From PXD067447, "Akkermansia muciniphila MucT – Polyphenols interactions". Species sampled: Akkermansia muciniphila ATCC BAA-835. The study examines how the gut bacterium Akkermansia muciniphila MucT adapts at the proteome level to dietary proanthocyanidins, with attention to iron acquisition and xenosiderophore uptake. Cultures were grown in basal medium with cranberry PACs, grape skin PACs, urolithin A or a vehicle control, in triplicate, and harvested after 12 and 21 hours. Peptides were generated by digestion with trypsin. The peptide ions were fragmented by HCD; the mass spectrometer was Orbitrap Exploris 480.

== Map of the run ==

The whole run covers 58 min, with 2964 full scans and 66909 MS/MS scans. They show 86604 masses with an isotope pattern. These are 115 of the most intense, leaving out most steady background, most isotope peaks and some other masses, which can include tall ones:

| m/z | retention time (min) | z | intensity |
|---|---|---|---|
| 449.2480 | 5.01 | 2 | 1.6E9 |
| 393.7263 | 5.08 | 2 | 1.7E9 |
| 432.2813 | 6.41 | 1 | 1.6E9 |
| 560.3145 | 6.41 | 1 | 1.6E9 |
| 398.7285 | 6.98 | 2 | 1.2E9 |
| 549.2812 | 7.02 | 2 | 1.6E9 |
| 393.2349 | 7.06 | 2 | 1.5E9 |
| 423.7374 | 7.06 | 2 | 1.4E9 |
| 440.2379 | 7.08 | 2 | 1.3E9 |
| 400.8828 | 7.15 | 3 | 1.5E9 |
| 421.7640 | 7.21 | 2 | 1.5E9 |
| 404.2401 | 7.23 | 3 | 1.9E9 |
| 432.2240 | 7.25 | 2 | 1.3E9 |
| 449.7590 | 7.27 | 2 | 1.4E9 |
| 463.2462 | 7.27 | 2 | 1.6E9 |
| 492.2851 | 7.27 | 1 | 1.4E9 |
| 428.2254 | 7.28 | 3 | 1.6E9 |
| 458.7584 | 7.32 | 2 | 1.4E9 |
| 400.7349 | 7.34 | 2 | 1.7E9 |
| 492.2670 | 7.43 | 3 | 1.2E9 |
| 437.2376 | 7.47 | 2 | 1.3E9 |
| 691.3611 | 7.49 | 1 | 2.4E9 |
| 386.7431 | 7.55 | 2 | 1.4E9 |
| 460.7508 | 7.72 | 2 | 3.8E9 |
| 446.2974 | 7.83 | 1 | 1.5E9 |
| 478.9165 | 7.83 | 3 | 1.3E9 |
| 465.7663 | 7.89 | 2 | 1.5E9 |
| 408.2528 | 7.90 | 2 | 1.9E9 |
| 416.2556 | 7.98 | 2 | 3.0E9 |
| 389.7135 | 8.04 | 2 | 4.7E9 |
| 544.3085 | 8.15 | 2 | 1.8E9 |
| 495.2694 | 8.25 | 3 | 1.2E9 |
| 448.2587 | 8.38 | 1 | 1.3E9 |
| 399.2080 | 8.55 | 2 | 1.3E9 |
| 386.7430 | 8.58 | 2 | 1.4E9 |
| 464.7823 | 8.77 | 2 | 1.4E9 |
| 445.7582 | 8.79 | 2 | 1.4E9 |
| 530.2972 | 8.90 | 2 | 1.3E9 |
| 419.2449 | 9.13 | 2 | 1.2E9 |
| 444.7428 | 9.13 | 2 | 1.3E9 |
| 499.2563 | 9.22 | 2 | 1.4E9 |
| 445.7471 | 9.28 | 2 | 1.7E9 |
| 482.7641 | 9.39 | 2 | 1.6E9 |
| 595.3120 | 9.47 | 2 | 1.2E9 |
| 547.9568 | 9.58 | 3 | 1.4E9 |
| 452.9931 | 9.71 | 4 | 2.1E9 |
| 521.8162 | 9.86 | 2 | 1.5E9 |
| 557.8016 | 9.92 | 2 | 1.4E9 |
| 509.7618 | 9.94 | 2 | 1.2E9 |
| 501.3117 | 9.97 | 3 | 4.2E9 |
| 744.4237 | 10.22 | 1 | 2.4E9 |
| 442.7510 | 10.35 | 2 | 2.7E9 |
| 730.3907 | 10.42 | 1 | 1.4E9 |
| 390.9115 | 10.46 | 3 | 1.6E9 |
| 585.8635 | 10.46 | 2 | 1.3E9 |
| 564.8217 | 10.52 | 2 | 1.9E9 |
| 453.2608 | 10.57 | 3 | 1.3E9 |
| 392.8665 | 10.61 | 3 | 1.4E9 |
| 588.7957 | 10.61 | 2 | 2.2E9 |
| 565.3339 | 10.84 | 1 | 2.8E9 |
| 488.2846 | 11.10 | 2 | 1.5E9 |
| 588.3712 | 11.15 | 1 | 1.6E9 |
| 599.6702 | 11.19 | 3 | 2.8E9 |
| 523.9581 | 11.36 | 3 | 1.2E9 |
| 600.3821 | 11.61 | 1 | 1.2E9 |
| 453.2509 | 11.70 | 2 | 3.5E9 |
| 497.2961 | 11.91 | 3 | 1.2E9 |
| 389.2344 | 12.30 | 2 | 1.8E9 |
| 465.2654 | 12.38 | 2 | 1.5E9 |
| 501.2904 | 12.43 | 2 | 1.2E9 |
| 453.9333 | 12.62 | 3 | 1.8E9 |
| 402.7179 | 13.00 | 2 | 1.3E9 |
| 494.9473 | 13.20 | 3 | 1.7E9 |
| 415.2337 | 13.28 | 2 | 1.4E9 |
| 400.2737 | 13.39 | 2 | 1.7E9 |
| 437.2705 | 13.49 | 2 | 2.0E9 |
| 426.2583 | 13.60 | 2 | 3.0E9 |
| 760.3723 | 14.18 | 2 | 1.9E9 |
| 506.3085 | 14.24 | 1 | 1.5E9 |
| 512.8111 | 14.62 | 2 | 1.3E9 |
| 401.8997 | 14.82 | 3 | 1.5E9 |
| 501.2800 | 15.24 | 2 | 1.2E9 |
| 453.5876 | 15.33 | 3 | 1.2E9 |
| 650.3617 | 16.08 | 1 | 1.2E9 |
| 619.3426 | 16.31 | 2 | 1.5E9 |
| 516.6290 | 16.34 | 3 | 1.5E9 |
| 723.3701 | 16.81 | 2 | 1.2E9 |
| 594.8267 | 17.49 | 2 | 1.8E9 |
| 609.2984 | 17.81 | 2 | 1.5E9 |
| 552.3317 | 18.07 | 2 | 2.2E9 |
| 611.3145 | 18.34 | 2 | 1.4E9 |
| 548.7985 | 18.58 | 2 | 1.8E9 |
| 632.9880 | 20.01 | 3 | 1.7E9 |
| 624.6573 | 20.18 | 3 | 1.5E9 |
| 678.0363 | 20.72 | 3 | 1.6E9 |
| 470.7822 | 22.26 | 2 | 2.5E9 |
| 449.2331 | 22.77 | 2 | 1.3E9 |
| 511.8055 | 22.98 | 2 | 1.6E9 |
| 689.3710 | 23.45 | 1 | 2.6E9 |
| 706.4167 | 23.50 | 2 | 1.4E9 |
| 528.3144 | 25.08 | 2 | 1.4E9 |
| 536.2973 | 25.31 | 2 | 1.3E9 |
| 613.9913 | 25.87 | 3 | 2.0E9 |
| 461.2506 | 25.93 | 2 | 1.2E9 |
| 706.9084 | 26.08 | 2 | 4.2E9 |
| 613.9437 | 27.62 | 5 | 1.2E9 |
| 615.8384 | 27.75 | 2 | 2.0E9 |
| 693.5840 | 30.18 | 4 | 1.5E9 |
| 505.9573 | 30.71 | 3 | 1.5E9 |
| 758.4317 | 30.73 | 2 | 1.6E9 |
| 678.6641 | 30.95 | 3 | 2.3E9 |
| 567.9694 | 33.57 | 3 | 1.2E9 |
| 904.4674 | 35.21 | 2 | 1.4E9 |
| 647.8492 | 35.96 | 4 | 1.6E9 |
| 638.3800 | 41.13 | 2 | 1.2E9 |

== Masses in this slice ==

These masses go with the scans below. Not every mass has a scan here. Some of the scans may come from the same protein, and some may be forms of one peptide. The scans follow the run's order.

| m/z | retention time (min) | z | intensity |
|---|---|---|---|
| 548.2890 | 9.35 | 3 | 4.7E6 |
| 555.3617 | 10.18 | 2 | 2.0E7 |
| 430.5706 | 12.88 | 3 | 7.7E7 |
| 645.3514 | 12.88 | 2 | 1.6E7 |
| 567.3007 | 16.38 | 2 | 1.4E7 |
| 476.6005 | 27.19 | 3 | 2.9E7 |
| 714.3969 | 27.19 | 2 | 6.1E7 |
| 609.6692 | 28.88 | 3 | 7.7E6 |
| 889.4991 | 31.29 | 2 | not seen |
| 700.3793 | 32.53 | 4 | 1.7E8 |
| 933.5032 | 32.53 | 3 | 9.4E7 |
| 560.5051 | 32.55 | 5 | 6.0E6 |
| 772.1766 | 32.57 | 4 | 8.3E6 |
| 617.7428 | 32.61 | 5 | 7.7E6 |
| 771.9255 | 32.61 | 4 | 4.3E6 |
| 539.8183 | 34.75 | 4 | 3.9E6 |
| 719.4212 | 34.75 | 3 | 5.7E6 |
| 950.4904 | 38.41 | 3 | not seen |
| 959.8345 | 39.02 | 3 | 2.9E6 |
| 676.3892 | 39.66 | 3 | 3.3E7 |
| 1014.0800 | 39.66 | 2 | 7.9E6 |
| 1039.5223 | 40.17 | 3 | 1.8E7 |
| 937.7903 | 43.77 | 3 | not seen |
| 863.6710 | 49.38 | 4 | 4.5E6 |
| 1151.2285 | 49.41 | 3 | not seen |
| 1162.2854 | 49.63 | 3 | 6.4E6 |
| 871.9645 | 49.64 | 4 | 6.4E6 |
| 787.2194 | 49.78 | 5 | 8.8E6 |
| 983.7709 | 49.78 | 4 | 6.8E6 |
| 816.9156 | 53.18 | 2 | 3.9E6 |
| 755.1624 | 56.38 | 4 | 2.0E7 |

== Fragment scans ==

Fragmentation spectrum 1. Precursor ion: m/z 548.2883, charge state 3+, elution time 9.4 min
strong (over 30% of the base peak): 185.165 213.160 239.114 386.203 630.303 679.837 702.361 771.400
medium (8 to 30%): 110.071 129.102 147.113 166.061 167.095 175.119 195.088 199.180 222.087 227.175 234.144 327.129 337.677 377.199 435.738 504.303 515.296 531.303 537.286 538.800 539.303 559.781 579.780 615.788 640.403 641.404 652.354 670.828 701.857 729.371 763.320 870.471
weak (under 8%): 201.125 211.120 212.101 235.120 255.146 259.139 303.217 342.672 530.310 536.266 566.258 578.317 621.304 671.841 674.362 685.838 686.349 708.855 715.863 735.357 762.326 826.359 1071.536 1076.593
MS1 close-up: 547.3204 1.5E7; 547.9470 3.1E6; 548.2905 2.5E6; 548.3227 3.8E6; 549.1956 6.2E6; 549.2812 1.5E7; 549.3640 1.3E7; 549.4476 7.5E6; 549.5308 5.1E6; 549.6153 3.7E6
Top candidate: no peptide assigned

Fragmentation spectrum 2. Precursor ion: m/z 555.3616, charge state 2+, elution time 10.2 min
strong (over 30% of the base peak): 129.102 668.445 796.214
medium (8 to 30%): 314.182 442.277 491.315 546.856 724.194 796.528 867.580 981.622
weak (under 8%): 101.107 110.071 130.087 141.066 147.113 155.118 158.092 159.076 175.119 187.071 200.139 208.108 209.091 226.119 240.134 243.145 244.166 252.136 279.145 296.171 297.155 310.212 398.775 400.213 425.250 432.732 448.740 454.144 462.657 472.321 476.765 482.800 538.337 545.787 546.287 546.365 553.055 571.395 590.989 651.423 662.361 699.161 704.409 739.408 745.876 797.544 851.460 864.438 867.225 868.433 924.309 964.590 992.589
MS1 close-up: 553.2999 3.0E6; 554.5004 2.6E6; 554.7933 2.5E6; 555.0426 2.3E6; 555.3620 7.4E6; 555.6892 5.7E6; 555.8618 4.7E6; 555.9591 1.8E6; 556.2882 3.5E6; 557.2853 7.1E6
Top candidate: KNAKPVLLAR [0.99]
Annotation:
y6+: 668.445
y8+: 867.580
y9+: 981.622
y9++: 491.315
b4+: 442.277
b3+: 314.182
b3-NH3+: 297.155
b2-NH3+: 226.119
y1+: 175.119
b4-NH3+: 425.250
a1+: 101.107
b2+: 243.145
b3-H2O+: 296.171
int(AK): 200.139
y9-NH3+: 964.590
y7++: 398.775
y5+: 571.395
y1-NH3+: 158.092
y6-NH3+: 651.423
y4+: 472.321
y9-NH3++: 482.800
int(PVL): 310.212

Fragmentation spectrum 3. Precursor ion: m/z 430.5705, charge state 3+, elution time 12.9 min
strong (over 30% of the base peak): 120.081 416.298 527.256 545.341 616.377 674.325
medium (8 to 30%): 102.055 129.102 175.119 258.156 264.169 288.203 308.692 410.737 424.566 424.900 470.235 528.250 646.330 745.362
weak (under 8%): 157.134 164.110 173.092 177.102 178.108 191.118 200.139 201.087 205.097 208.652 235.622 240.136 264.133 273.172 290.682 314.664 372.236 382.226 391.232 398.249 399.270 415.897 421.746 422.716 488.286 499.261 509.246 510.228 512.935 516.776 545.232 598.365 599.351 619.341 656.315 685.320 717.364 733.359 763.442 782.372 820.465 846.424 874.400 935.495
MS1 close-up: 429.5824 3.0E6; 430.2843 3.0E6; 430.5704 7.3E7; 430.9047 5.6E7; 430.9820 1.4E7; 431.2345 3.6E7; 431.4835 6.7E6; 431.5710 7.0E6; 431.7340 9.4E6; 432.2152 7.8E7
Top candidate: RTPDGFAEKIR [0.99]
Annotation:
b5+: 527.256
imm(F): 120.081
y5+: 616.377
y4+: 545.341
b6+: 674.325
y3+: 416.298
b4+: 470.235
y5++: 308.692
y7++: 410.737
y2+: 288.203
y1+: 175.119
a6+: 646.330
b7+: 745.362
precursor-H2O+++ M+1: 424.900
precursor-H2O+++: 424.566
imm(E): 102.055
y4-H2O++: 264.169
b2+: 258.156
y6++: 382.226
a7+: 717.364
b8+: 874.400
int(GF-CO): 177.102
y5-NH3+: 599.351
y6+: 763.442
a5+: 499.261
y5-H2O+: 598.365
y9++: 516.776
b4++: 235.622
y7+: 820.465
int(AE-CO): 173.092
int(GF): 205.097
y3++: 208.652
b5-H2O+: 509.246
y4++: 273.172
int(AE): 201.087
b6-H2O+: 656.315
y3-NH3+: 399.270
y3-NH3++: 200.139
b5-NH3+: 510.228
b3++: 178.108
b5++: 264.133
y8+: 935.495

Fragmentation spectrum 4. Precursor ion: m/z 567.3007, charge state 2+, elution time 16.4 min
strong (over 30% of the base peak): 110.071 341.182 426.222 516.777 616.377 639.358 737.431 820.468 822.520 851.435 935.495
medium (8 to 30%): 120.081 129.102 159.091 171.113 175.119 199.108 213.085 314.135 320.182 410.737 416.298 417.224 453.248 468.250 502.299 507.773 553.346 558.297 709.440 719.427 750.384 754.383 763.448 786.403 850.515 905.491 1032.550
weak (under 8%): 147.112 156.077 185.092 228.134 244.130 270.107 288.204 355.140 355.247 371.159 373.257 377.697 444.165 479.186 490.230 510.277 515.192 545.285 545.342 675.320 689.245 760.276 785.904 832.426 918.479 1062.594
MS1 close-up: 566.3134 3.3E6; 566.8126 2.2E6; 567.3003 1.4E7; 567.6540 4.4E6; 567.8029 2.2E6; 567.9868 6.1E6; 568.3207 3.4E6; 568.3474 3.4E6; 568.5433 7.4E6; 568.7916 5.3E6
Against scan 3, the neutral mass is about 156.10 Da lighter. Shared peaks include that scan's y3+, y4+, y5+, y6+, y7+, y7++, y8+ and y9++. Shifted by that mass: scan 3's b4+ to 314.135 (b3+ here), b5+ to 371.159 (b4+ here).
Top candidate: TPDGFAEKIR [0.99]
Annotation:
y9++: 516.777
y8+: 935.495
y7+: 820.468
y5+: 616.377
y1+: 175.119
a2+: 171.113
y7++: 410.737
precursor-H2O++: 558.297
y8++: 468.250
y6+: 763.448
b2+: 199.108
y9-H2O++: 507.773
y3+: 416.298
y9+: 1032.550
b3+: 314.135
imm(F): 120.081
y4+: 545.342
b4+: 371.159
int(PDG): 270.107
y2+: 288.204
Apparently also in the isolation window: VVRPTPSIPDHEVVR/3 at m/z 567.65, with b3+ 355.247, y3+ 373.257, y4+ 502.299, b5+ 553.346, y5+ 639.358, b7+ 737.431, y6+ 754.383, b8+ 850.515, y7+ 851.435, b10+ 1062.594

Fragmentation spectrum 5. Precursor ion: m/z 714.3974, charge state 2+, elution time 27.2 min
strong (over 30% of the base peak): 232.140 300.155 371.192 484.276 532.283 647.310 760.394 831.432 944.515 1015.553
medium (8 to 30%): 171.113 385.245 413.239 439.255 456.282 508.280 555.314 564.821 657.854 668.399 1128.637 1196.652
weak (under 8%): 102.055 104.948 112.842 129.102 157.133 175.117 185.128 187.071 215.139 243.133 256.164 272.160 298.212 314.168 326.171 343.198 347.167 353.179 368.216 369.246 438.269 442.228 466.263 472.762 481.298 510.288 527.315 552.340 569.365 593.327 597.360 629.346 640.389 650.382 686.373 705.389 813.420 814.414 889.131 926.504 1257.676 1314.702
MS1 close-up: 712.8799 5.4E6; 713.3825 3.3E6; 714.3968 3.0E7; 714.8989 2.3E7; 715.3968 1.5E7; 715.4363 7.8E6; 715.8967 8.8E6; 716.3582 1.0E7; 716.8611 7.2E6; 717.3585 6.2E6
Top candidate: IGELALALDGKDGR [0.99]
Annotation:
y8+: 831.432
y9+: 944.515
y10+: 1015.553
b3+: 300.155
y7+: 760.394
y5+: 532.283
y6+: 647.310
int(GELA): 371.192
b5+: 484.276
y2+: 232.140
y13++: 657.854
y11++: 564.821
y11+: 1128.637
a5+: 456.282
b2+: 171.113
b4+: 413.239
y10++: 508.280
b7+: 668.399
b12+: 1196.652
a4+: 385.245
b6+: 597.360
y9++: 472.762
precursor-H2O++: 705.389
y12++: 629.346
int(LAL): 298.212
y13+: 1314.702
int(LA): 185.128
a6+: 569.365
y3+: 347.167
int(EL): 243.133
b5-H2O+: 466.263
imm(E): 102.055
a3+: 272.160
int(GE): 187.071
int(EL-CO): 215.139
int(LA-CO): 157.133
int(ELA): 314.168
y1+: 175.117
y12+: 1257.676
b7-H2O+: 650.382
int(ALA): 256.164
y8-H2O+: 813.420
y9-H2O+: 926.504

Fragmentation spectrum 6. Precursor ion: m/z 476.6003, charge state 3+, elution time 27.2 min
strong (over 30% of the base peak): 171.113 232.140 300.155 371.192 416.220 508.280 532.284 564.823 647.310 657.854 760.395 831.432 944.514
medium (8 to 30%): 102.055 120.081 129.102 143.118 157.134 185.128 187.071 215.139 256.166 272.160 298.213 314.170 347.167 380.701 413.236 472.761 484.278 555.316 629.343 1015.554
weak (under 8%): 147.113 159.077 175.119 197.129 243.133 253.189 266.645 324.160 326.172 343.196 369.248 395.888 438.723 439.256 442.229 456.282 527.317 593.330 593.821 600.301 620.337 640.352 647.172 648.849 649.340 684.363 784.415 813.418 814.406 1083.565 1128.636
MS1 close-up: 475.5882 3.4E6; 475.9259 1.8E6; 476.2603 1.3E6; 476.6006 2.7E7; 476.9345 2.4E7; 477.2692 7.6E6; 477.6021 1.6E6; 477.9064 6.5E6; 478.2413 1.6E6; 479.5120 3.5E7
Same neutral mass as scan 5, at another charge and at about the same time. Recurring here: scan 5's y9+, y9++, y10+, y10++, y11+, y11++, y12++ and y13++.
Top candidate: IGELALALDGKDGR [0.99]
Annotation:
y8+: 831.432
y7+: 760.395
y6+: 647.310
b3+: 300.155
y13++: 657.854
y5+: 532.284
y9+: 944.514
y10++: 508.280
y2+: 232.140
b2+: 171.113
y8++: 416.220
y11++: 564.823
int(GELA): 371.192
y10+: 1015.554
y9++: 472.761
int(LA): 185.128
int(LA-CO): 157.134
int(GE): 187.071
int(EL-CO): 215.139
y7++: 380.701
b5+: 484.278
imm(E): 102.055
y12++: 629.343
a3+: 272.160
a2+: 143.118
int(LAL): 298.213
y3+: 347.167
int(ALA): 256.166
b4+: 413.236
int(ELA): 314.170
int(EL): 243.133
a5+: 456.282
y5++: 266.645
y12-H2O++: 620.337
int(LALA): 369.248
int(GE-CO): 159.077
y13-H2O++: 648.849
y6++: 324.160
y11+: 1128.636
y8-NH3+: 814.406
y1+: 175.119
y13-NH3++: 649.340
y8-H2O+: 813.418

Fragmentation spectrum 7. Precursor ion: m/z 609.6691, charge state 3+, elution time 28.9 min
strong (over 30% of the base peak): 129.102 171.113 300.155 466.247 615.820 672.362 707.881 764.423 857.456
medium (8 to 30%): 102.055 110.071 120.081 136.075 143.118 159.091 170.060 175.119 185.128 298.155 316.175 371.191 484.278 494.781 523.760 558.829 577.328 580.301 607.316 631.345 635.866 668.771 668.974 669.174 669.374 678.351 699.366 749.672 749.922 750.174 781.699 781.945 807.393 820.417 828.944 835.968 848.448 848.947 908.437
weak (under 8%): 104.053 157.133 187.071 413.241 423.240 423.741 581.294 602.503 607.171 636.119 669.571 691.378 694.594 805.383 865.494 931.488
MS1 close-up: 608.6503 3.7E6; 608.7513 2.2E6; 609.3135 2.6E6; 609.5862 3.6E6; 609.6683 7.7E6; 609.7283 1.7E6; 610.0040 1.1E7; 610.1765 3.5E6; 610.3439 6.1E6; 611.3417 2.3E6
Compared with scan 5, the neutral mass is about 399.21 Da heavier. Shared peaks include that scan's b2+, b3+, b4+, b5+ and y1+. Moved by the same mass, divided by the ion's charge: that scan's y2+ to 631.345 (y5+ here), y5+ to 931.488 (y8+ here), y9++ to 672.362 (y12++ here), y10++ to 707.881 (y13++ here), y11++ to 764.423 (y14++ here).
Top candidate: IGELALALDGKDGRGWR [0.99]
Annotation:
y13++: 707.881
y16++: 857.456
y12++: 672.362
y11++: 615.820
y8++: 466.247
b3+: 300.155
y14++: 764.423
b2+: 171.113
y15++: 828.944
y10++: 580.301
y1+: 175.119
imm(W): 159.091
y5+: 631.345
int(GELA): 371.191
y9++: 523.760
imm(E): 102.055
y5++: 316.175
y16-NH3++: 848.947
a2+: 143.118
int(LA): 185.128
b5+: 484.278
y16-H2O++: 848.448
y13-NH3++: 699.366
int(LA-CO): 157.133
int(GE): 187.071
y8+: 931.488
b4+: 413.241

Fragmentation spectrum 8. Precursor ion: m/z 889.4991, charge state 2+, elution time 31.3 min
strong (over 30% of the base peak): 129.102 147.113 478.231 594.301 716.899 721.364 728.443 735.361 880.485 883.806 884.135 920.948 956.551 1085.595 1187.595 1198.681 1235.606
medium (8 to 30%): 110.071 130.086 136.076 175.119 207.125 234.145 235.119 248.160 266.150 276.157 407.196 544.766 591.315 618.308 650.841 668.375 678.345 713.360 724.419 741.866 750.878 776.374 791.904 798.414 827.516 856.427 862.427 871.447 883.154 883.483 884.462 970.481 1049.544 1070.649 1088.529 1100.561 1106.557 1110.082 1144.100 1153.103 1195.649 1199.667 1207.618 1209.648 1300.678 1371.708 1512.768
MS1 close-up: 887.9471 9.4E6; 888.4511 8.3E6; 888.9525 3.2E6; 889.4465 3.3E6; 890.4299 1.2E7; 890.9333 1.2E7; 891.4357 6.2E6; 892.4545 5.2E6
Top candidate: QGHLNQSLGLAQALISK [0.90]
Annotation:
y14++: 728.443
y1-H2O+: 129.102
y1+: 147.113
precursor-H2O++: 880.485
imm(H): 110.071
b13-H2O+: 1300.678
b13-H2O++: 650.841
b6+: 678.345
y1-NH3+: 130.086
y2+: 234.145

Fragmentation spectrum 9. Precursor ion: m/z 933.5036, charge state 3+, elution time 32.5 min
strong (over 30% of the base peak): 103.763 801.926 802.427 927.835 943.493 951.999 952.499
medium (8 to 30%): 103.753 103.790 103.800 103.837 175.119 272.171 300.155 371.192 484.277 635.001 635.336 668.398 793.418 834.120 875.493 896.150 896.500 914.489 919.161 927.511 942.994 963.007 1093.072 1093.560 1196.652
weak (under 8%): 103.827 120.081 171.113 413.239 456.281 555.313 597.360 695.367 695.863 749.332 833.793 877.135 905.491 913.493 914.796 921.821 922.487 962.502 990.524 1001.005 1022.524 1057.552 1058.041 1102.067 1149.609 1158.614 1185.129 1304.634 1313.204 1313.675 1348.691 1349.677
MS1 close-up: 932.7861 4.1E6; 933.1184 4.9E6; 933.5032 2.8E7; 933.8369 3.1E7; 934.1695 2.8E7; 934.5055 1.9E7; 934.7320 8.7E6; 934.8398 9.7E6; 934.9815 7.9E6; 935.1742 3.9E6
Relative to scan 7, this peptide measures about 971.50 Da heavier. The peaks in common include scan 7's b2+, b3+, b4+, b5+ and y1+. Shifted by that mass, divided by the ion's charge: that scan's y5++ to 801.926 (y14++ here), y8++ to 951.999 (y17++ here).
Top candidate: IGELALALDGKDGRGWRDTAIQSLSR [0.90]
Annotation:
y17++ M+1: 952.499
y14++ M+1: 802.427
y14++: 801.926
y17++: 951.999
y17-NH3++: 943.493
b3+: 300.155
y17-H2O++: 942.994
b12+: 1196.652
y1+: 175.119
b18++ M+1: 963.007
b5+: 484.277
y8+: 875.493
int(GELA): 371.192
y14-NH3++: 793.418
b7+: 668.398
y16-H2O++: 914.489
b18++: 962.502
b6+: 597.360
y21-NH3++: 1149.609
y18-NH3++: 1001.005
y22-NH3++: 1185.129
b4+: 413.239
b2+: 171.113
y12++ M+1: 695.863
y12++: 695.367
y9+: 990.524
a5+: 456.281

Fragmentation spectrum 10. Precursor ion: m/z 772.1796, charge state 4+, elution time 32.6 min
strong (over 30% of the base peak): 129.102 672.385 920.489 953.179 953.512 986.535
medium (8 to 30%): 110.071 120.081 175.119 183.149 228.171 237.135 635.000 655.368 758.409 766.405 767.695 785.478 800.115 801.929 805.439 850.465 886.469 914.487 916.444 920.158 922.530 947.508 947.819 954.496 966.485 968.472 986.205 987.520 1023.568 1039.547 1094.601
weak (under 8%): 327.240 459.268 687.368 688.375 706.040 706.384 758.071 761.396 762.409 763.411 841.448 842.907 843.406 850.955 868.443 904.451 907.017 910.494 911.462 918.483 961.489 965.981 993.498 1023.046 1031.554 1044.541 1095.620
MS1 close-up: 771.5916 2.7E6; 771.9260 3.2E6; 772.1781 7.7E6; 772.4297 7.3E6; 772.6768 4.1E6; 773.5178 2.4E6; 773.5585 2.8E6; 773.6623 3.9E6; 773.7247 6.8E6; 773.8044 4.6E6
Top candidate: KVVTGSDIPRPDLFISAGHATHIPLICAR selected as M+1 [0.99]
Annotation:
y27+++ M+1: 953.512
y6+: 672.385
y26+++ M+1: 920.489
y27+++: 953.179
y28+++ M+1: 986.535
y26+++: 920.158
imm(H): 110.071
y9+: 1023.568
y22+++: 800.115
y25+++: 886.469
y28+++: 986.205
y8+: 922.530
y7+: 785.478
imm(F): 120.081
y10+: 1094.601
b2+: 228.171
b19-NH3++: 987.520
y6-NH3+: 655.368
y1+: 175.119
b7+ M+1: 688.375
b7+: 687.368
b14++: 763.411
b3+: 327.240
b20++: 1031.554
y21+++: 762.409
b20-NH3++: 1023.046
y17++: 910.494

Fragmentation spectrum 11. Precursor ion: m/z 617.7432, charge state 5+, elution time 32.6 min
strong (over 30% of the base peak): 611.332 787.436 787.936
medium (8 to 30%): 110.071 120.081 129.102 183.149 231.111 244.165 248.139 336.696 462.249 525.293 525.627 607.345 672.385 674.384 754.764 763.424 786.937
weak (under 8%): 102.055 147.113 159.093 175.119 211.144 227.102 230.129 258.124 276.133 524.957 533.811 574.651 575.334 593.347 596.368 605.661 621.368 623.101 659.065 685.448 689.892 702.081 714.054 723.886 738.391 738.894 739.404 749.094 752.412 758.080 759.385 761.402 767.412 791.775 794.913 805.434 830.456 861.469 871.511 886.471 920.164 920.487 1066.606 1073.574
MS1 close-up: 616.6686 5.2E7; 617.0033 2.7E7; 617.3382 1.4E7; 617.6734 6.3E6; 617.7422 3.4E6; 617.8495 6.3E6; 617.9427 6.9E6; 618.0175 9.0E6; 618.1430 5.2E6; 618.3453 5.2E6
Top candidate: KVVTGSDIPRPDLFISAGHATHIPLICAR [0.90]
Annotation:
y6+: 672.385
y6++: 336.696
imm(F): 120.081
y4+: 462.249
imm(H): 110.071
b14++: 763.424
y17+++: 607.345
y14++: 723.886
y5+: 575.334
b22+++: 767.412
b2-NH3+: 211.144
b13++: 689.892
y25+++: 886.471
b21-NH3++: 1073.574
y26+++: 920.164
y1+: 175.119

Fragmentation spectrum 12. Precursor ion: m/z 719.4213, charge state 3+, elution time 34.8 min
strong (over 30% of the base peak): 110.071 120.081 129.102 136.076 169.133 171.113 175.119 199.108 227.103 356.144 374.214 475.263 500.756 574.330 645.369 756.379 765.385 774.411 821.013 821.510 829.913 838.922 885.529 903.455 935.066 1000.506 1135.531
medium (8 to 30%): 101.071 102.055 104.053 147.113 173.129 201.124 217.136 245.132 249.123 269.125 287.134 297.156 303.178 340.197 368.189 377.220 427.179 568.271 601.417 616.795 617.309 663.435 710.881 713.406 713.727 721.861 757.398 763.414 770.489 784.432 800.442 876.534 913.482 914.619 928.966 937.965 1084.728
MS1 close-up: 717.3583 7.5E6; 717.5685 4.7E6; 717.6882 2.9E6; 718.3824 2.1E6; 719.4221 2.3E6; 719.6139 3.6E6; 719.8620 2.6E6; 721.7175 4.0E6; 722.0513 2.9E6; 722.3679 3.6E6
Top candidate: AGGTVETVDLQGLSLLGKIRK selected as M+1 [0.90]
Annotation:
y1-H2O+: 129.102
y16++: 885.529
y15++ M+1: 821.510
y15++: 821.013
y17++: 935.066
b4-H2O+: 269.125
y16-H2O++: 876.534
y10+: 1084.728
y14++: 770.489
imm(E): 102.055
b4+: 287.134
b5-H2O+: 368.189
precursor-NH3+++: 713.406
a2+: 101.071
y1+: 147.113
y5+: 601.417
y12++: 663.435
y8+: 914.619

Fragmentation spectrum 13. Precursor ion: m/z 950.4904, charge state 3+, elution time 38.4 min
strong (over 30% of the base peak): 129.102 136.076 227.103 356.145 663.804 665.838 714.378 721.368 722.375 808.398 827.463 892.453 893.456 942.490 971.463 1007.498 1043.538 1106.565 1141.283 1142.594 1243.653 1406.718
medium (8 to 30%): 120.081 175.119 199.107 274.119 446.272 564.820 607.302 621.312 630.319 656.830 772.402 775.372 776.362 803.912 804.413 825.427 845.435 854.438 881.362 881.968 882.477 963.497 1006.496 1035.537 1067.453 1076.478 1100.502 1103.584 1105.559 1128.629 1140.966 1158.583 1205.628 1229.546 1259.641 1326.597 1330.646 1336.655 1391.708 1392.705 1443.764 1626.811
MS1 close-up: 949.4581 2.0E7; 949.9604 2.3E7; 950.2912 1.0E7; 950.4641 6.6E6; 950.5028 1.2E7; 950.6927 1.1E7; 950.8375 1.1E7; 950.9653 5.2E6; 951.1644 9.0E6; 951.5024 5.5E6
Top candidate: KLAEKGDMDAVTALYTVTDLPEAELR [0.90]
Annotation:
y9+: 1043.538
y6+: 714.378
y11+: 1243.653
y8+: 942.490
b14++: 722.375
y7+: 827.463
b13++: 665.838
y12+: 1406.718
imm(Y): 136.076
int(PE): 227.103
b13-H2O++: 656.830
b11+: 1158.583
b16-H2O++: 845.435
y1+: 175.119
int(PE-CO): 199.107
b15++ M+1: 804.413
b14+: 1443.764
b12+: 1259.641
b12-H2O++: 621.312
b15++: 803.912
b16++: 854.438
b12++: 630.319

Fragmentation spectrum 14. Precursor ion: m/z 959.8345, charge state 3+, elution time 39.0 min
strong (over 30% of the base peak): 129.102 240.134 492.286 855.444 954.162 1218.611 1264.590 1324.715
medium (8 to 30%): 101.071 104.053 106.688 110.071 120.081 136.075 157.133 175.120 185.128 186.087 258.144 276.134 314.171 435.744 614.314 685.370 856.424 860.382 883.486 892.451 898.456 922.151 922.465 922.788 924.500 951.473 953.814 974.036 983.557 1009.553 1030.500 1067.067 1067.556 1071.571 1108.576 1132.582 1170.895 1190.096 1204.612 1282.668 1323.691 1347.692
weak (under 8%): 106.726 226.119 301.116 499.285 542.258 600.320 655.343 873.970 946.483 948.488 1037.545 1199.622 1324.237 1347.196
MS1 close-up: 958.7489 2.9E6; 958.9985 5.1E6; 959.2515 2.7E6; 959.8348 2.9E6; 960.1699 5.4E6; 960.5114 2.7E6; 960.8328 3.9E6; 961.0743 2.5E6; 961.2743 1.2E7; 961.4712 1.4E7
Top candidate: LAEKGDMDAVTALYTVTDLPEAELRR [0.90]
Annotation:
y22++: 1218.611
y8++: 492.286
y23+++: 855.444
int(EK-H2O): 240.134
precursor-NH3+++: 954.162
y18++: 1009.553
y20++: 1132.582
y19++: 1067.067
y24+++: 898.456
b2+: 185.128
y16++: 924.500
y21++: 1190.096
y8+: 983.557
imm(Y): 136.075
y24++ M+1: 1347.692
precursor-H2O+++: 953.814
y17++: 974.036
y23++: 1282.668
a2+: 157.133
b6+: 614.314
b3+: 314.171
y1+: 175.120
b10+: 1030.500
b8+: 860.382
y7++: 435.744
int(EK): 258.144
imm(M): 104.053
y10++: 600.320
y10+: 1199.622
b5+: 499.285
y15++: 873.970
y24++: 1347.196
Apparently also in the isolation window: NADIQLPVVEMSVDSACK/2 at m/z 959.97, with b2+ 186.087, b3+ 301.116, b5+ 542.258, b6+ 655.343, y12+ 1264.590

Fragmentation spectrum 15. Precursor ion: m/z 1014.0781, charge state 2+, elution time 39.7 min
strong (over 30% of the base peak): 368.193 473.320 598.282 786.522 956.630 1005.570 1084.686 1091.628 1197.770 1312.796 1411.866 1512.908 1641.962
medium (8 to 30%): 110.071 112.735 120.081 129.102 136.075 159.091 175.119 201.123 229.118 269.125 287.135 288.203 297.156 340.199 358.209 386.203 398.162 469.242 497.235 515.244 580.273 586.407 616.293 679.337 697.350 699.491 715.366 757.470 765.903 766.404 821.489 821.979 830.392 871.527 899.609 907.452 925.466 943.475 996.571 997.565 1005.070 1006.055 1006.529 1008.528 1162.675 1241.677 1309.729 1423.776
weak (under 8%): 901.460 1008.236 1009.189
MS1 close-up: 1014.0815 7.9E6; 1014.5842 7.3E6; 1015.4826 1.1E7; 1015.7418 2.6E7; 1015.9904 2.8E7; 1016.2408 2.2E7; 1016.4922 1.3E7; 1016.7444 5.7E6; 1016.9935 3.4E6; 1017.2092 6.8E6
Top candidate: AGGTVETVDLQGLSLLGKIR [0.99]
Annotation:
y12+: 1312.796
y9+: 956.630
y10+: 1084.686
y11+: 1197.770
y14+: 1512.908
b5-H2O+: 368.193
y7+: 786.522
y13+: 1411.866
precursor-NH3++: 1005.570
y4+: 473.320
y15+: 1641.962
b7-H2O+: 598.282
b4-H2O+: 269.125
y1+: 175.119
b9+: 830.392
b8-H2O+: 697.350
b4+: 287.135
b6-H2O+: 497.235
b5+: 386.203
precursor-H2O++: 1005.070
b7+: 616.293
y5+: 586.407
a5+: 358.209
y8+: 899.609
b6+: 515.244
y2+: 288.203
y15++: 821.489
b10-H2O+: 925.466
b10+: 943.475
y6+: 699.491
b8+: 715.366
int(VE): 229.118
int(TV): 201.123
Apparently also in the isolation window: GAVGSSFNFAPALYQKLMK/2 at m/z 1015.03, with y9+ 1091.628, y10+ 1162.675, y11+ 1309.729, y12+ 1423.776

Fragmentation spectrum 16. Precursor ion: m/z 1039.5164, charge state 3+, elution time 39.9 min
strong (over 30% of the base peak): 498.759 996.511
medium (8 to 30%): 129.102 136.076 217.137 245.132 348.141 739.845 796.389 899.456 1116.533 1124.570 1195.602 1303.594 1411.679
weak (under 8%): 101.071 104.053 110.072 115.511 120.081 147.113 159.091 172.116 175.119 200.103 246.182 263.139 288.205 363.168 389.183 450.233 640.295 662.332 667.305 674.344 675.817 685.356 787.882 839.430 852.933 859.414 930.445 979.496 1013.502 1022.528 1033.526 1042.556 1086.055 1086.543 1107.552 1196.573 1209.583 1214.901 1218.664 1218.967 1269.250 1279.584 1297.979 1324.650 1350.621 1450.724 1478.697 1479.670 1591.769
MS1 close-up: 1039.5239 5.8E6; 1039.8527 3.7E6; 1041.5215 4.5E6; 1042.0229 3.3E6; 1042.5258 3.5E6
Top candidate: K[+42.0106]LGSNNACAWYAQLISETQPPQEQELR [0.90]
Annotation:
y8+: 996.511
y8++: 498.759
y9+: 1124.570
b12-H2O+: 1303.594
y7+: 899.456
imm(Y): 136.076
imm(W): 159.091
y7++: 450.233
imm(Q): 101.071
y9-NH3+: 1107.552
y1+: 175.119
int(AQ): 200.103
int(YAQ): 363.168
b5-NH3++: 263.139
y2+: 288.205
y5+: 674.344

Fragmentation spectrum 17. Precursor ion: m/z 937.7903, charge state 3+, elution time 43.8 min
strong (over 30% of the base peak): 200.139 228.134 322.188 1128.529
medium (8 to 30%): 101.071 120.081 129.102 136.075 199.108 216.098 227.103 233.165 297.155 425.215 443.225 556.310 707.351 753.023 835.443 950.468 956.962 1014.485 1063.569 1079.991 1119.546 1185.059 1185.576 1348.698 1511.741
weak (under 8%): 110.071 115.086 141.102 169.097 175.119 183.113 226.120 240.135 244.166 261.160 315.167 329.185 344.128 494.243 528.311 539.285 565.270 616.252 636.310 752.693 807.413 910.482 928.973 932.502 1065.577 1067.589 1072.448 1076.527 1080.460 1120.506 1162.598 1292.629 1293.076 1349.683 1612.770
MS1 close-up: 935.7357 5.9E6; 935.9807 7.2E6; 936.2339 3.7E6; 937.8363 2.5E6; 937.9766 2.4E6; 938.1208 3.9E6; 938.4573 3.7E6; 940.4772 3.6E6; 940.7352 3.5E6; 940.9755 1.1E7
Top candidate: NLSQLPMDGGWTYGEVLDKAAAGDFR [0.99]
Annotation:
y21++: 1128.529
b2+: 228.134
a2+: 200.139
y2+: 322.188
imm(F): 120.081
b5+: 556.310
y10+: 1063.569
int(SQ): 216.098
y18++: 956.962
b4-H2O+: 425.215
y19++: 1014.485
b4+: 443.225
y8+: 835.443
y13+: 1348.698
y22++: 1185.059
imm(Q): 101.071
imm(Y): 136.075
y9+: 950.468
y7+: 707.351
b3-H2O+: 297.155
y20++: 1079.991
y14+: 1511.741
b5-NH3+: 539.285
int(LSQ): 329.185
y6+: 636.310
y24++: 1292.629
y5+: 565.270
y1+: 175.119
b3+: 315.167
y15+: 1612.770
a5+: 528.311
y4+: 494.243
int(PMD): 344.128

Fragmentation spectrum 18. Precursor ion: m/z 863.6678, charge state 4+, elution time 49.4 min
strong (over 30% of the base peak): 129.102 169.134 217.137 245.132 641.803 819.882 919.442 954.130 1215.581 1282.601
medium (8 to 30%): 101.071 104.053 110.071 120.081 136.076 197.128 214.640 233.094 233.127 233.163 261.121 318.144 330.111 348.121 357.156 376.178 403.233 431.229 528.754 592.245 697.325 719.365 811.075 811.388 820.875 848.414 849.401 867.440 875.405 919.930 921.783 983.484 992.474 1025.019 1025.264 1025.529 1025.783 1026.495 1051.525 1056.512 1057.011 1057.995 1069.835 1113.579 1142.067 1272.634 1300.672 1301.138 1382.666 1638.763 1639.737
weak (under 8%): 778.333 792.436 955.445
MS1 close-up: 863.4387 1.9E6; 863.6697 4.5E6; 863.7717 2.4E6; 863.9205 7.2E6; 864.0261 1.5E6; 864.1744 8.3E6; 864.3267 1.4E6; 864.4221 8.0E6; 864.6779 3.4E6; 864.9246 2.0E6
Top candidate: LMMTDPYGIFGIFKAQPMQPEHAEWLAACR [0.99]
Annotation:
a2+: 217.137
y25+++: 954.130
b2+: 245.132
y11+: 1282.601
y21++: 1215.581
y14++: 819.882
y11++: 641.803
y8+: 919.442
imm(M): 104.053
imm(F): 120.081
y20++: 1142.067
y18++: 1057.011
imm(Y): 136.076
y26+++: 992.474
y7+: 848.414
y23++: 1300.672
y17++: 983.484
int(PYG): 318.144
int(MTD): 348.121
int(PY-CO): 233.127
y23+++: 867.440
y28+++: 1069.835
imm(H): 110.071
y9+: 1056.512
int(PYGI): 431.229
y14+: 1638.763
y15-NH3++: 875.405
y9++: 528.754
int(MT): 233.094
y6+: 719.365
imm(Q): 101.071
b3+: 376.178
int(MTD-H2O): 330.111
y12-NH3++: 697.325
y24+++: 921.783
int(PY): 261.121
b5+: 592.245

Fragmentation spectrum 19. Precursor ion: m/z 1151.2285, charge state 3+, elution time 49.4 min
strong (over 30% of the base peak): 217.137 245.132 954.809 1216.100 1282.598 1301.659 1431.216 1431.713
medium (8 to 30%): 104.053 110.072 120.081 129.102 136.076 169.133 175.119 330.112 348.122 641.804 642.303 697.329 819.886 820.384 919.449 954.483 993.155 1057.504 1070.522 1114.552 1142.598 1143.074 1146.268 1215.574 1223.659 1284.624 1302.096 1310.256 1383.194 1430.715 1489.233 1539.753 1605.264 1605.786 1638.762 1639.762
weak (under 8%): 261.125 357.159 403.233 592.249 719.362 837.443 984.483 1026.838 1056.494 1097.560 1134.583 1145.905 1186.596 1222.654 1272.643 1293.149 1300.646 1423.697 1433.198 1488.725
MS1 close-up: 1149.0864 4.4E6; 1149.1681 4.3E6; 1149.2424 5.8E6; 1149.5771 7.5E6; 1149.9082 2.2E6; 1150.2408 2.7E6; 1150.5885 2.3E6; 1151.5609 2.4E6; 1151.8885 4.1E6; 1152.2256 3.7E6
Same neutral mass as scan 18, in a different charge state and at about the same time. The peaks in common include that scan's y8+, y9+, y11+, y11++, y14+, y14++, y21++ and y23++.
Top candidate: LMMTDPYGIFGIFKAQPMQPEHAEWLAACR [0.90]
Annotation:
y25++ M+2: 1431.713
b2+: 245.132
y25++ M+1: 1431.216
a2+: 217.137
y11+: 1282.598
y14+ M+1: 1639.762
y14++ M+1: 820.384
imm(Y): 136.076
y21++: 1215.574
y25++: 1430.715
y11++ M+1: 642.303
int(MTD): 348.122
y14++: 819.886
y14+: 1638.762
y11++: 641.804
y8+: 919.449
imm(H): 110.072
imm(M): 104.053
y12-NH3++: 697.329
y1+: 175.119
int(MTD-H2O): 330.112
imm(F): 120.081
b5+: 592.249
y23++: 1300.646
y9+: 1056.494
int(QPM): 357.159
y6+: 719.362

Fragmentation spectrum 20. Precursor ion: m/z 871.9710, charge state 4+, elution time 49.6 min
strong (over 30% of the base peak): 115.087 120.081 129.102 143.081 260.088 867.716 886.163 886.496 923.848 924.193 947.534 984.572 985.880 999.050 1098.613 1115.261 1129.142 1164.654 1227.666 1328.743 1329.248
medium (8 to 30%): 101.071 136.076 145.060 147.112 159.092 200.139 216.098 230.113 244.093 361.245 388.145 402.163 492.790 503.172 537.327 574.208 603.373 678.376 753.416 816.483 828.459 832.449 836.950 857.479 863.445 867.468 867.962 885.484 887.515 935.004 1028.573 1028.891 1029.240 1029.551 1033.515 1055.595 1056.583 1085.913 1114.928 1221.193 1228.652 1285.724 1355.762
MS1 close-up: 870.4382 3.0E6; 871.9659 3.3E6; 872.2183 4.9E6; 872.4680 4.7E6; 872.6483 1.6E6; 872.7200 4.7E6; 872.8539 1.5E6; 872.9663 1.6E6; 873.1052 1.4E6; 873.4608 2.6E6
Top candidate: AASGDQDALSQLAFIKVDWLKENPANVIETLK [0.90]
Annotation:
y23+++ M+1: 886.496
b2+: 143.081
y1-H2O+: 129.102
a2+: 115.087
y9+: 984.572
y23++ M+1: 1329.248
y30+++ M+1: 1115.261
y23+++: 886.163
y26+++: 985.880
y20++: 1164.654
int(SGD): 260.088
imm(F): 120.081
y25+++: 947.534
y10+: 1098.613
y19++: 1129.142
y11+: 1227.666
y23++: 1328.743
y24+++: 923.848
y17++: 999.050
precursor-NH3++++: 867.716
b3+: 230.113
int(DQ): 244.093
y21++: 1221.193
imm(Q): 101.071
precursor-NH3++++ M+1: 867.962
y29+++: 1085.913
y3+: 361.245
y18++: 1055.595
b5+: 402.163
y7+: 816.483
y30+++: 1114.928
y1+: 147.112
y12++: 678.376
imm(W): 159.092
y15++: 885.484
precursor-H2O++++: 867.468
int(SQ): 216.098
y16++: 935.004
y12+: 1355.762
int(SG): 145.060
y5+: 603.373
y8+: 887.515
int(SGDQ): 388.145
y9++: 492.790
y27+++: 1028.573

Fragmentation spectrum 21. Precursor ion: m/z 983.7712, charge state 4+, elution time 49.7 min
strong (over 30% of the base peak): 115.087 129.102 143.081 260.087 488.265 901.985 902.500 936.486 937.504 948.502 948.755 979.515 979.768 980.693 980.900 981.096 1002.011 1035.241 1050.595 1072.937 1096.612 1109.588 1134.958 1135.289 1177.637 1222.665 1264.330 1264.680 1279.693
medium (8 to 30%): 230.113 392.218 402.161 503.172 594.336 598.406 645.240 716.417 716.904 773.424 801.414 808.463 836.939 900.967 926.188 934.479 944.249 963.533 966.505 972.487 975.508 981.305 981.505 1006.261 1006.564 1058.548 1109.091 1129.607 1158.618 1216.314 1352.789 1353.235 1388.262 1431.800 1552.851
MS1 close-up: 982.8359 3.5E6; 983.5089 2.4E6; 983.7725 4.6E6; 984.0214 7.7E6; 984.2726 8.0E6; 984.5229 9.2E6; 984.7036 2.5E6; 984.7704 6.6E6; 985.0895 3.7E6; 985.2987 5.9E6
Against scan 20, the neutral mass is about 447.20 Da heavier. The peaks in common include that scan's b2+, b3+ and b5+. Shifted by that mass, divided by the ion's charge: scan 20's y3+ to 808.463 (y6+ here), y5+ to 1050.595 (y8+ here), y9+ to 1431.800 (y12+ here), y12++ to 901.985 (y15++ here), y15++ to 1109.091 (y18++ here).
Top candidate: AASGDQDALSQLAFIKVDWLKENPANVIETLKQYR [0.99]
Annotation:
y29+++ M+1: 1135.289
y26+++: 1035.241
y7+: 937.504
b2+: 143.081
y8+: 1050.595
a2+: 115.087
y27+++: 1072.937
y29+++: 1134.958
precursor-NH3++++ M+1: 979.768
precursor-NH3++++: 979.515
y28+++: 1096.612
int(SGD): 260.087
y18++ M+1: 1109.588
y15++: 901.985
y20++: 1222.665
y30+++: 1177.637
y6+: 808.463
b5+: 402.161
y19++: 1158.618
y24+++: 963.533
y4+: 594.336
y12+: 1431.800
b21++: 1129.607
y13++: 773.424
b7+: 645.240
y23++: 1388.262
b3+: 230.113
y18++: 1109.091

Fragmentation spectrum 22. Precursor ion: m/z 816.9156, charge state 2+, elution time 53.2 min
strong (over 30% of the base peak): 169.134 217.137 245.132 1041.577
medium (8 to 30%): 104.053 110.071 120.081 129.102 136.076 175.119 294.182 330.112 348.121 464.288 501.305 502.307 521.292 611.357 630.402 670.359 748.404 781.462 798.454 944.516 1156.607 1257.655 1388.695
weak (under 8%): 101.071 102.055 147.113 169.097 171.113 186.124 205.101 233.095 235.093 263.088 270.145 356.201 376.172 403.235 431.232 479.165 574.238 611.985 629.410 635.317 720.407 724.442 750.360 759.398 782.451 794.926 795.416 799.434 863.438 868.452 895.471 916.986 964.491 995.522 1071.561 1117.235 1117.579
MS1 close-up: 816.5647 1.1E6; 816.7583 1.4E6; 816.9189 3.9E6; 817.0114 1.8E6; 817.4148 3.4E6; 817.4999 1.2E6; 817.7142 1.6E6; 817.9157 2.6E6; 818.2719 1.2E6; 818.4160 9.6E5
Top candidate: LMMTDPYGIFGIFK [0.99]
Annotation:
y9+: 1041.577
a2+: 217.137
b2+: 245.132
y1-H2O+: 129.102
y11+: 1257.655
y5+: 611.357
y12+: 1388.695
y10+: 1156.607
imm(M): 104.053
imm(F): 120.081
y7+: 781.462
y9++: 521.292
y2+: 294.182
y4+: 464.288
int(MTD): 348.121
imm(Y): 136.076
int(MTD-H2O): 330.112
int(MT): 233.095
b3+: 376.172
y1+: 147.113
int(PYGIFG): 635.317
int(MM-CO): 235.093
int(MT-CO): 205.101
y6+: 724.442
int(PYGI): 431.232
int(MMTD): 479.165
int(MM): 263.088
b5-H2O+: 574.238
int(GI): 171.113

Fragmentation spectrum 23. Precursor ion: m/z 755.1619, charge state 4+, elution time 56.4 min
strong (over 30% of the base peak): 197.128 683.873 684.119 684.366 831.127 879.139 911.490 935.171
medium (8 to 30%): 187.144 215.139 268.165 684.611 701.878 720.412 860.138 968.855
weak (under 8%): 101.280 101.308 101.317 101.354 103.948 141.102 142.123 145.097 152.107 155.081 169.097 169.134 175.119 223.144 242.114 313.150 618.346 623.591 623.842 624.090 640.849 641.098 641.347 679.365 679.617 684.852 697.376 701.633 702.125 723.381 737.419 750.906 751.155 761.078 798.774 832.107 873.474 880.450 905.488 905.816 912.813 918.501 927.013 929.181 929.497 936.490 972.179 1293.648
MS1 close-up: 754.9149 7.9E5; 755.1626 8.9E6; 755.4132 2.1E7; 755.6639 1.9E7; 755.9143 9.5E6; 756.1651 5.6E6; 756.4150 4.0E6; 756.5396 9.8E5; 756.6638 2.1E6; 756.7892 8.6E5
Top candidate: LTAPGSPLLEADRAADYILSRFFPQLR [0.90]
Annotation:
y24+++: 911.490
y24++++ M+1: 684.119
y24++++: 683.873
y24++++ M+2: 684.366
y25+++: 935.171
b2-H2O+: 197.128
y23+++: 879.139
y21+++: 831.127
b3-H2O+: 268.165
y11++: 720.412
y26+++: 968.855
y24++++ M+3: 684.611
a2+: 187.144
b2+: 215.139
y25++++ M+1: 701.878
y22+++: 860.138
y25++++: 701.633
int(PGS): 242.114
y25++++ M+2: 702.125
int(PG): 155.081
y15++: 927.013
y19+++: 761.078
y20+++: 798.774
y1+: 175.119
int(APGS): 313.150
int(AP-CO): 141.102
y18+++: 723.381
int(AP): 169.097
y15+++: 618.346
b8+: 737.419
precursor-NH3++++: 750.906
y15-NH3++: 918.501
precursor-NH3++++ M+1: 751.155

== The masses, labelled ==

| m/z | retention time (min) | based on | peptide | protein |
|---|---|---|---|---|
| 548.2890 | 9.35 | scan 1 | unassigned | - |
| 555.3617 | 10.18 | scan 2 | KNAKPVLLAR | Sel1 domain protein repeat-containing protein (B2UPU2) |
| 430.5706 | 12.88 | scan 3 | RTPDGFAEKIR | Nucleoside-diphosphate sugar epimerase (B2UNG7) |
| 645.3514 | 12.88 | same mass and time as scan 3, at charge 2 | RTPDGFAEKIR | Nucleoside-diphosphate sugar epimerase (B2UNG7) |
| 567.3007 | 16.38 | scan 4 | TPDGFAEKIR | Nucleoside-diphosphate sugar epimerase (B2UNG7) |
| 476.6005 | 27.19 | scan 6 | IGELALALDGKDGR | Sel1 domain protein repeat-containing protein (B2UPU2) |
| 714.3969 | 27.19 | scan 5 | IGELALALDGKDGR | Sel1 domain protein repeat-containing protein (B2UPU2) |
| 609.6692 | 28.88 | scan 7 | IGELALALDGKDGRGWR | Sel1 domain protein repeat-containing protein (B2UPU2) |
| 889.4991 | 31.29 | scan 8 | QGHLNQSLGLAQALISK | Nucleoside-diphosphate sugar epimerase (B2UNG7) |
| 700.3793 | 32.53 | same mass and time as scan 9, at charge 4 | IGELALALDGKDGRGWRDTAIQSLSR | Sel1 domain protein repeat-containing protein (B2UPU2) |
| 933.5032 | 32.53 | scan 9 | IGELALALDGKDGRGWRDTAIQSLSR | Sel1 domain protein repeat-containing protein (B2UPU2) |
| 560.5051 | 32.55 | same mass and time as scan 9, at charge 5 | IGELALALDGKDGRGWRDTAIQSLSR | Sel1 domain protein repeat-containing protein (B2UPU2) |
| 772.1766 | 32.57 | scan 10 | KVVTGSDIPRPDLFISAGHATHIPLICAR selected as M+1 | Nucleoside-diphosphate sugar epimerase (B2UNG7) |
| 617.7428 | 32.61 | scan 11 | KVVTGSDIPRPDLFISAGHATHIPLICAR | Nucleoside-diphosphate sugar epimerase (B2UNG7) |
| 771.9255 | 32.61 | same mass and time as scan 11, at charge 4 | KVVTGSDIPRPDLFISAGHATHIPLICAR | Nucleoside-diphosphate sugar epimerase (B2UNG7) |
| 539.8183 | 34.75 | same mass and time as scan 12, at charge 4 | AGGTVETVDLQGLSLLGKIRK selected as M+1 | Nucleoside-diphosphate sugar epimerase (B2UNG7) |
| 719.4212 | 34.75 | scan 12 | AGGTVETVDLQGLSLLGKIRK selected as M+1 | Nucleoside-diphosphate sugar epimerase (B2UNG7) |
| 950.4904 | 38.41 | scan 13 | KLAEKGDMDAVTALYTVTDLPEAELR | Sel1 domain protein repeat-containing protein (B2UPU2) |
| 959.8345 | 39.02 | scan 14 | LAEKGDMDAVTALYTVTDLPEAELRR | Sel1 domain protein repeat-containing protein (B2UPU2) |
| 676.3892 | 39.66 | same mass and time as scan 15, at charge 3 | AGGTVETVDLQGLSLLGKIR | Nucleoside-diphosphate sugar epimerase (B2UNG7) |
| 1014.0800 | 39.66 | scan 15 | AGGTVETVDLQGLSLLGKIR | Nucleoside-diphosphate sugar epimerase (B2UNG7) |
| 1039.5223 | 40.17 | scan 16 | K[+42.0106]LGSNNACAWYAQLISETQPPQEQELR | a variant or close relative of Sel1 domain protein repeat-containing protein (B2UPU2) |
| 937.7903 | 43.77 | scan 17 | NLSQLPMDGGWTYGEVLDKAAAGDFR | Sel1 domain protein repeat-containing protein (B2UPU2) |
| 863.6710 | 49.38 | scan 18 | LMMTDPYGIFGIFKAQPMQPEHAEWLAACR | Sel1 domain protein repeat-containing protein (B2UPU2) |
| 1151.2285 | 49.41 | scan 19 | LMMTDPYGIFGIFKAQPMQPEHAEWLAACR | Sel1 domain protein repeat-containing protein (B2UPU2) |
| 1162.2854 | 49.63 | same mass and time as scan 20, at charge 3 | AASGDQDALSQLAFIKVDWLKENPANVIETLK | Sel1 domain protein repeat-containing protein (B2UPU2) |
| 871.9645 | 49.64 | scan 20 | AASGDQDALSQLAFIKVDWLKENPANVIETLK | Sel1 domain protein repeat-containing protein (B2UPU2) |
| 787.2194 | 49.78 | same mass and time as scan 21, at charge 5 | AASGDQDALSQLAFIKVDWLKENPANVIETLKQYR | Sel1 domain protein repeat-containing protein (B2UPU2) |
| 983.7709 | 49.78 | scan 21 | AASGDQDALSQLAFIKVDWLKENPANVIETLKQYR | Sel1 domain protein repeat-containing protein (B2UPU2) |
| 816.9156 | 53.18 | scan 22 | LMMTDPYGIFGIFK | Sel1 domain protein repeat-containing protein (B2UPU2) |
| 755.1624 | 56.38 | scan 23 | LTAPGSPLLEADRAADYILSRFFPQLR | Nucleoside-diphosphate sugar epimerase (B2UNG7) |

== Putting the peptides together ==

- Scans 2, 5, 6, 7, 9, 13, 14, 16, 17, 18, 19, 20, 21 and 22: 12 peptides of Sel1 domain protein repeat-containing protein (Amuc_2163, B2UPU2) or of its close relatives.
- Scans 3, 4, 8, 10, 11, 12, 15 and 23: 7 peptides of Nucleoside-diphosphate sugar epimerase (Amuc_0441, B2UNG7). These scans cover residues 11-76, 178-188 and 279-305 of its 307 residues.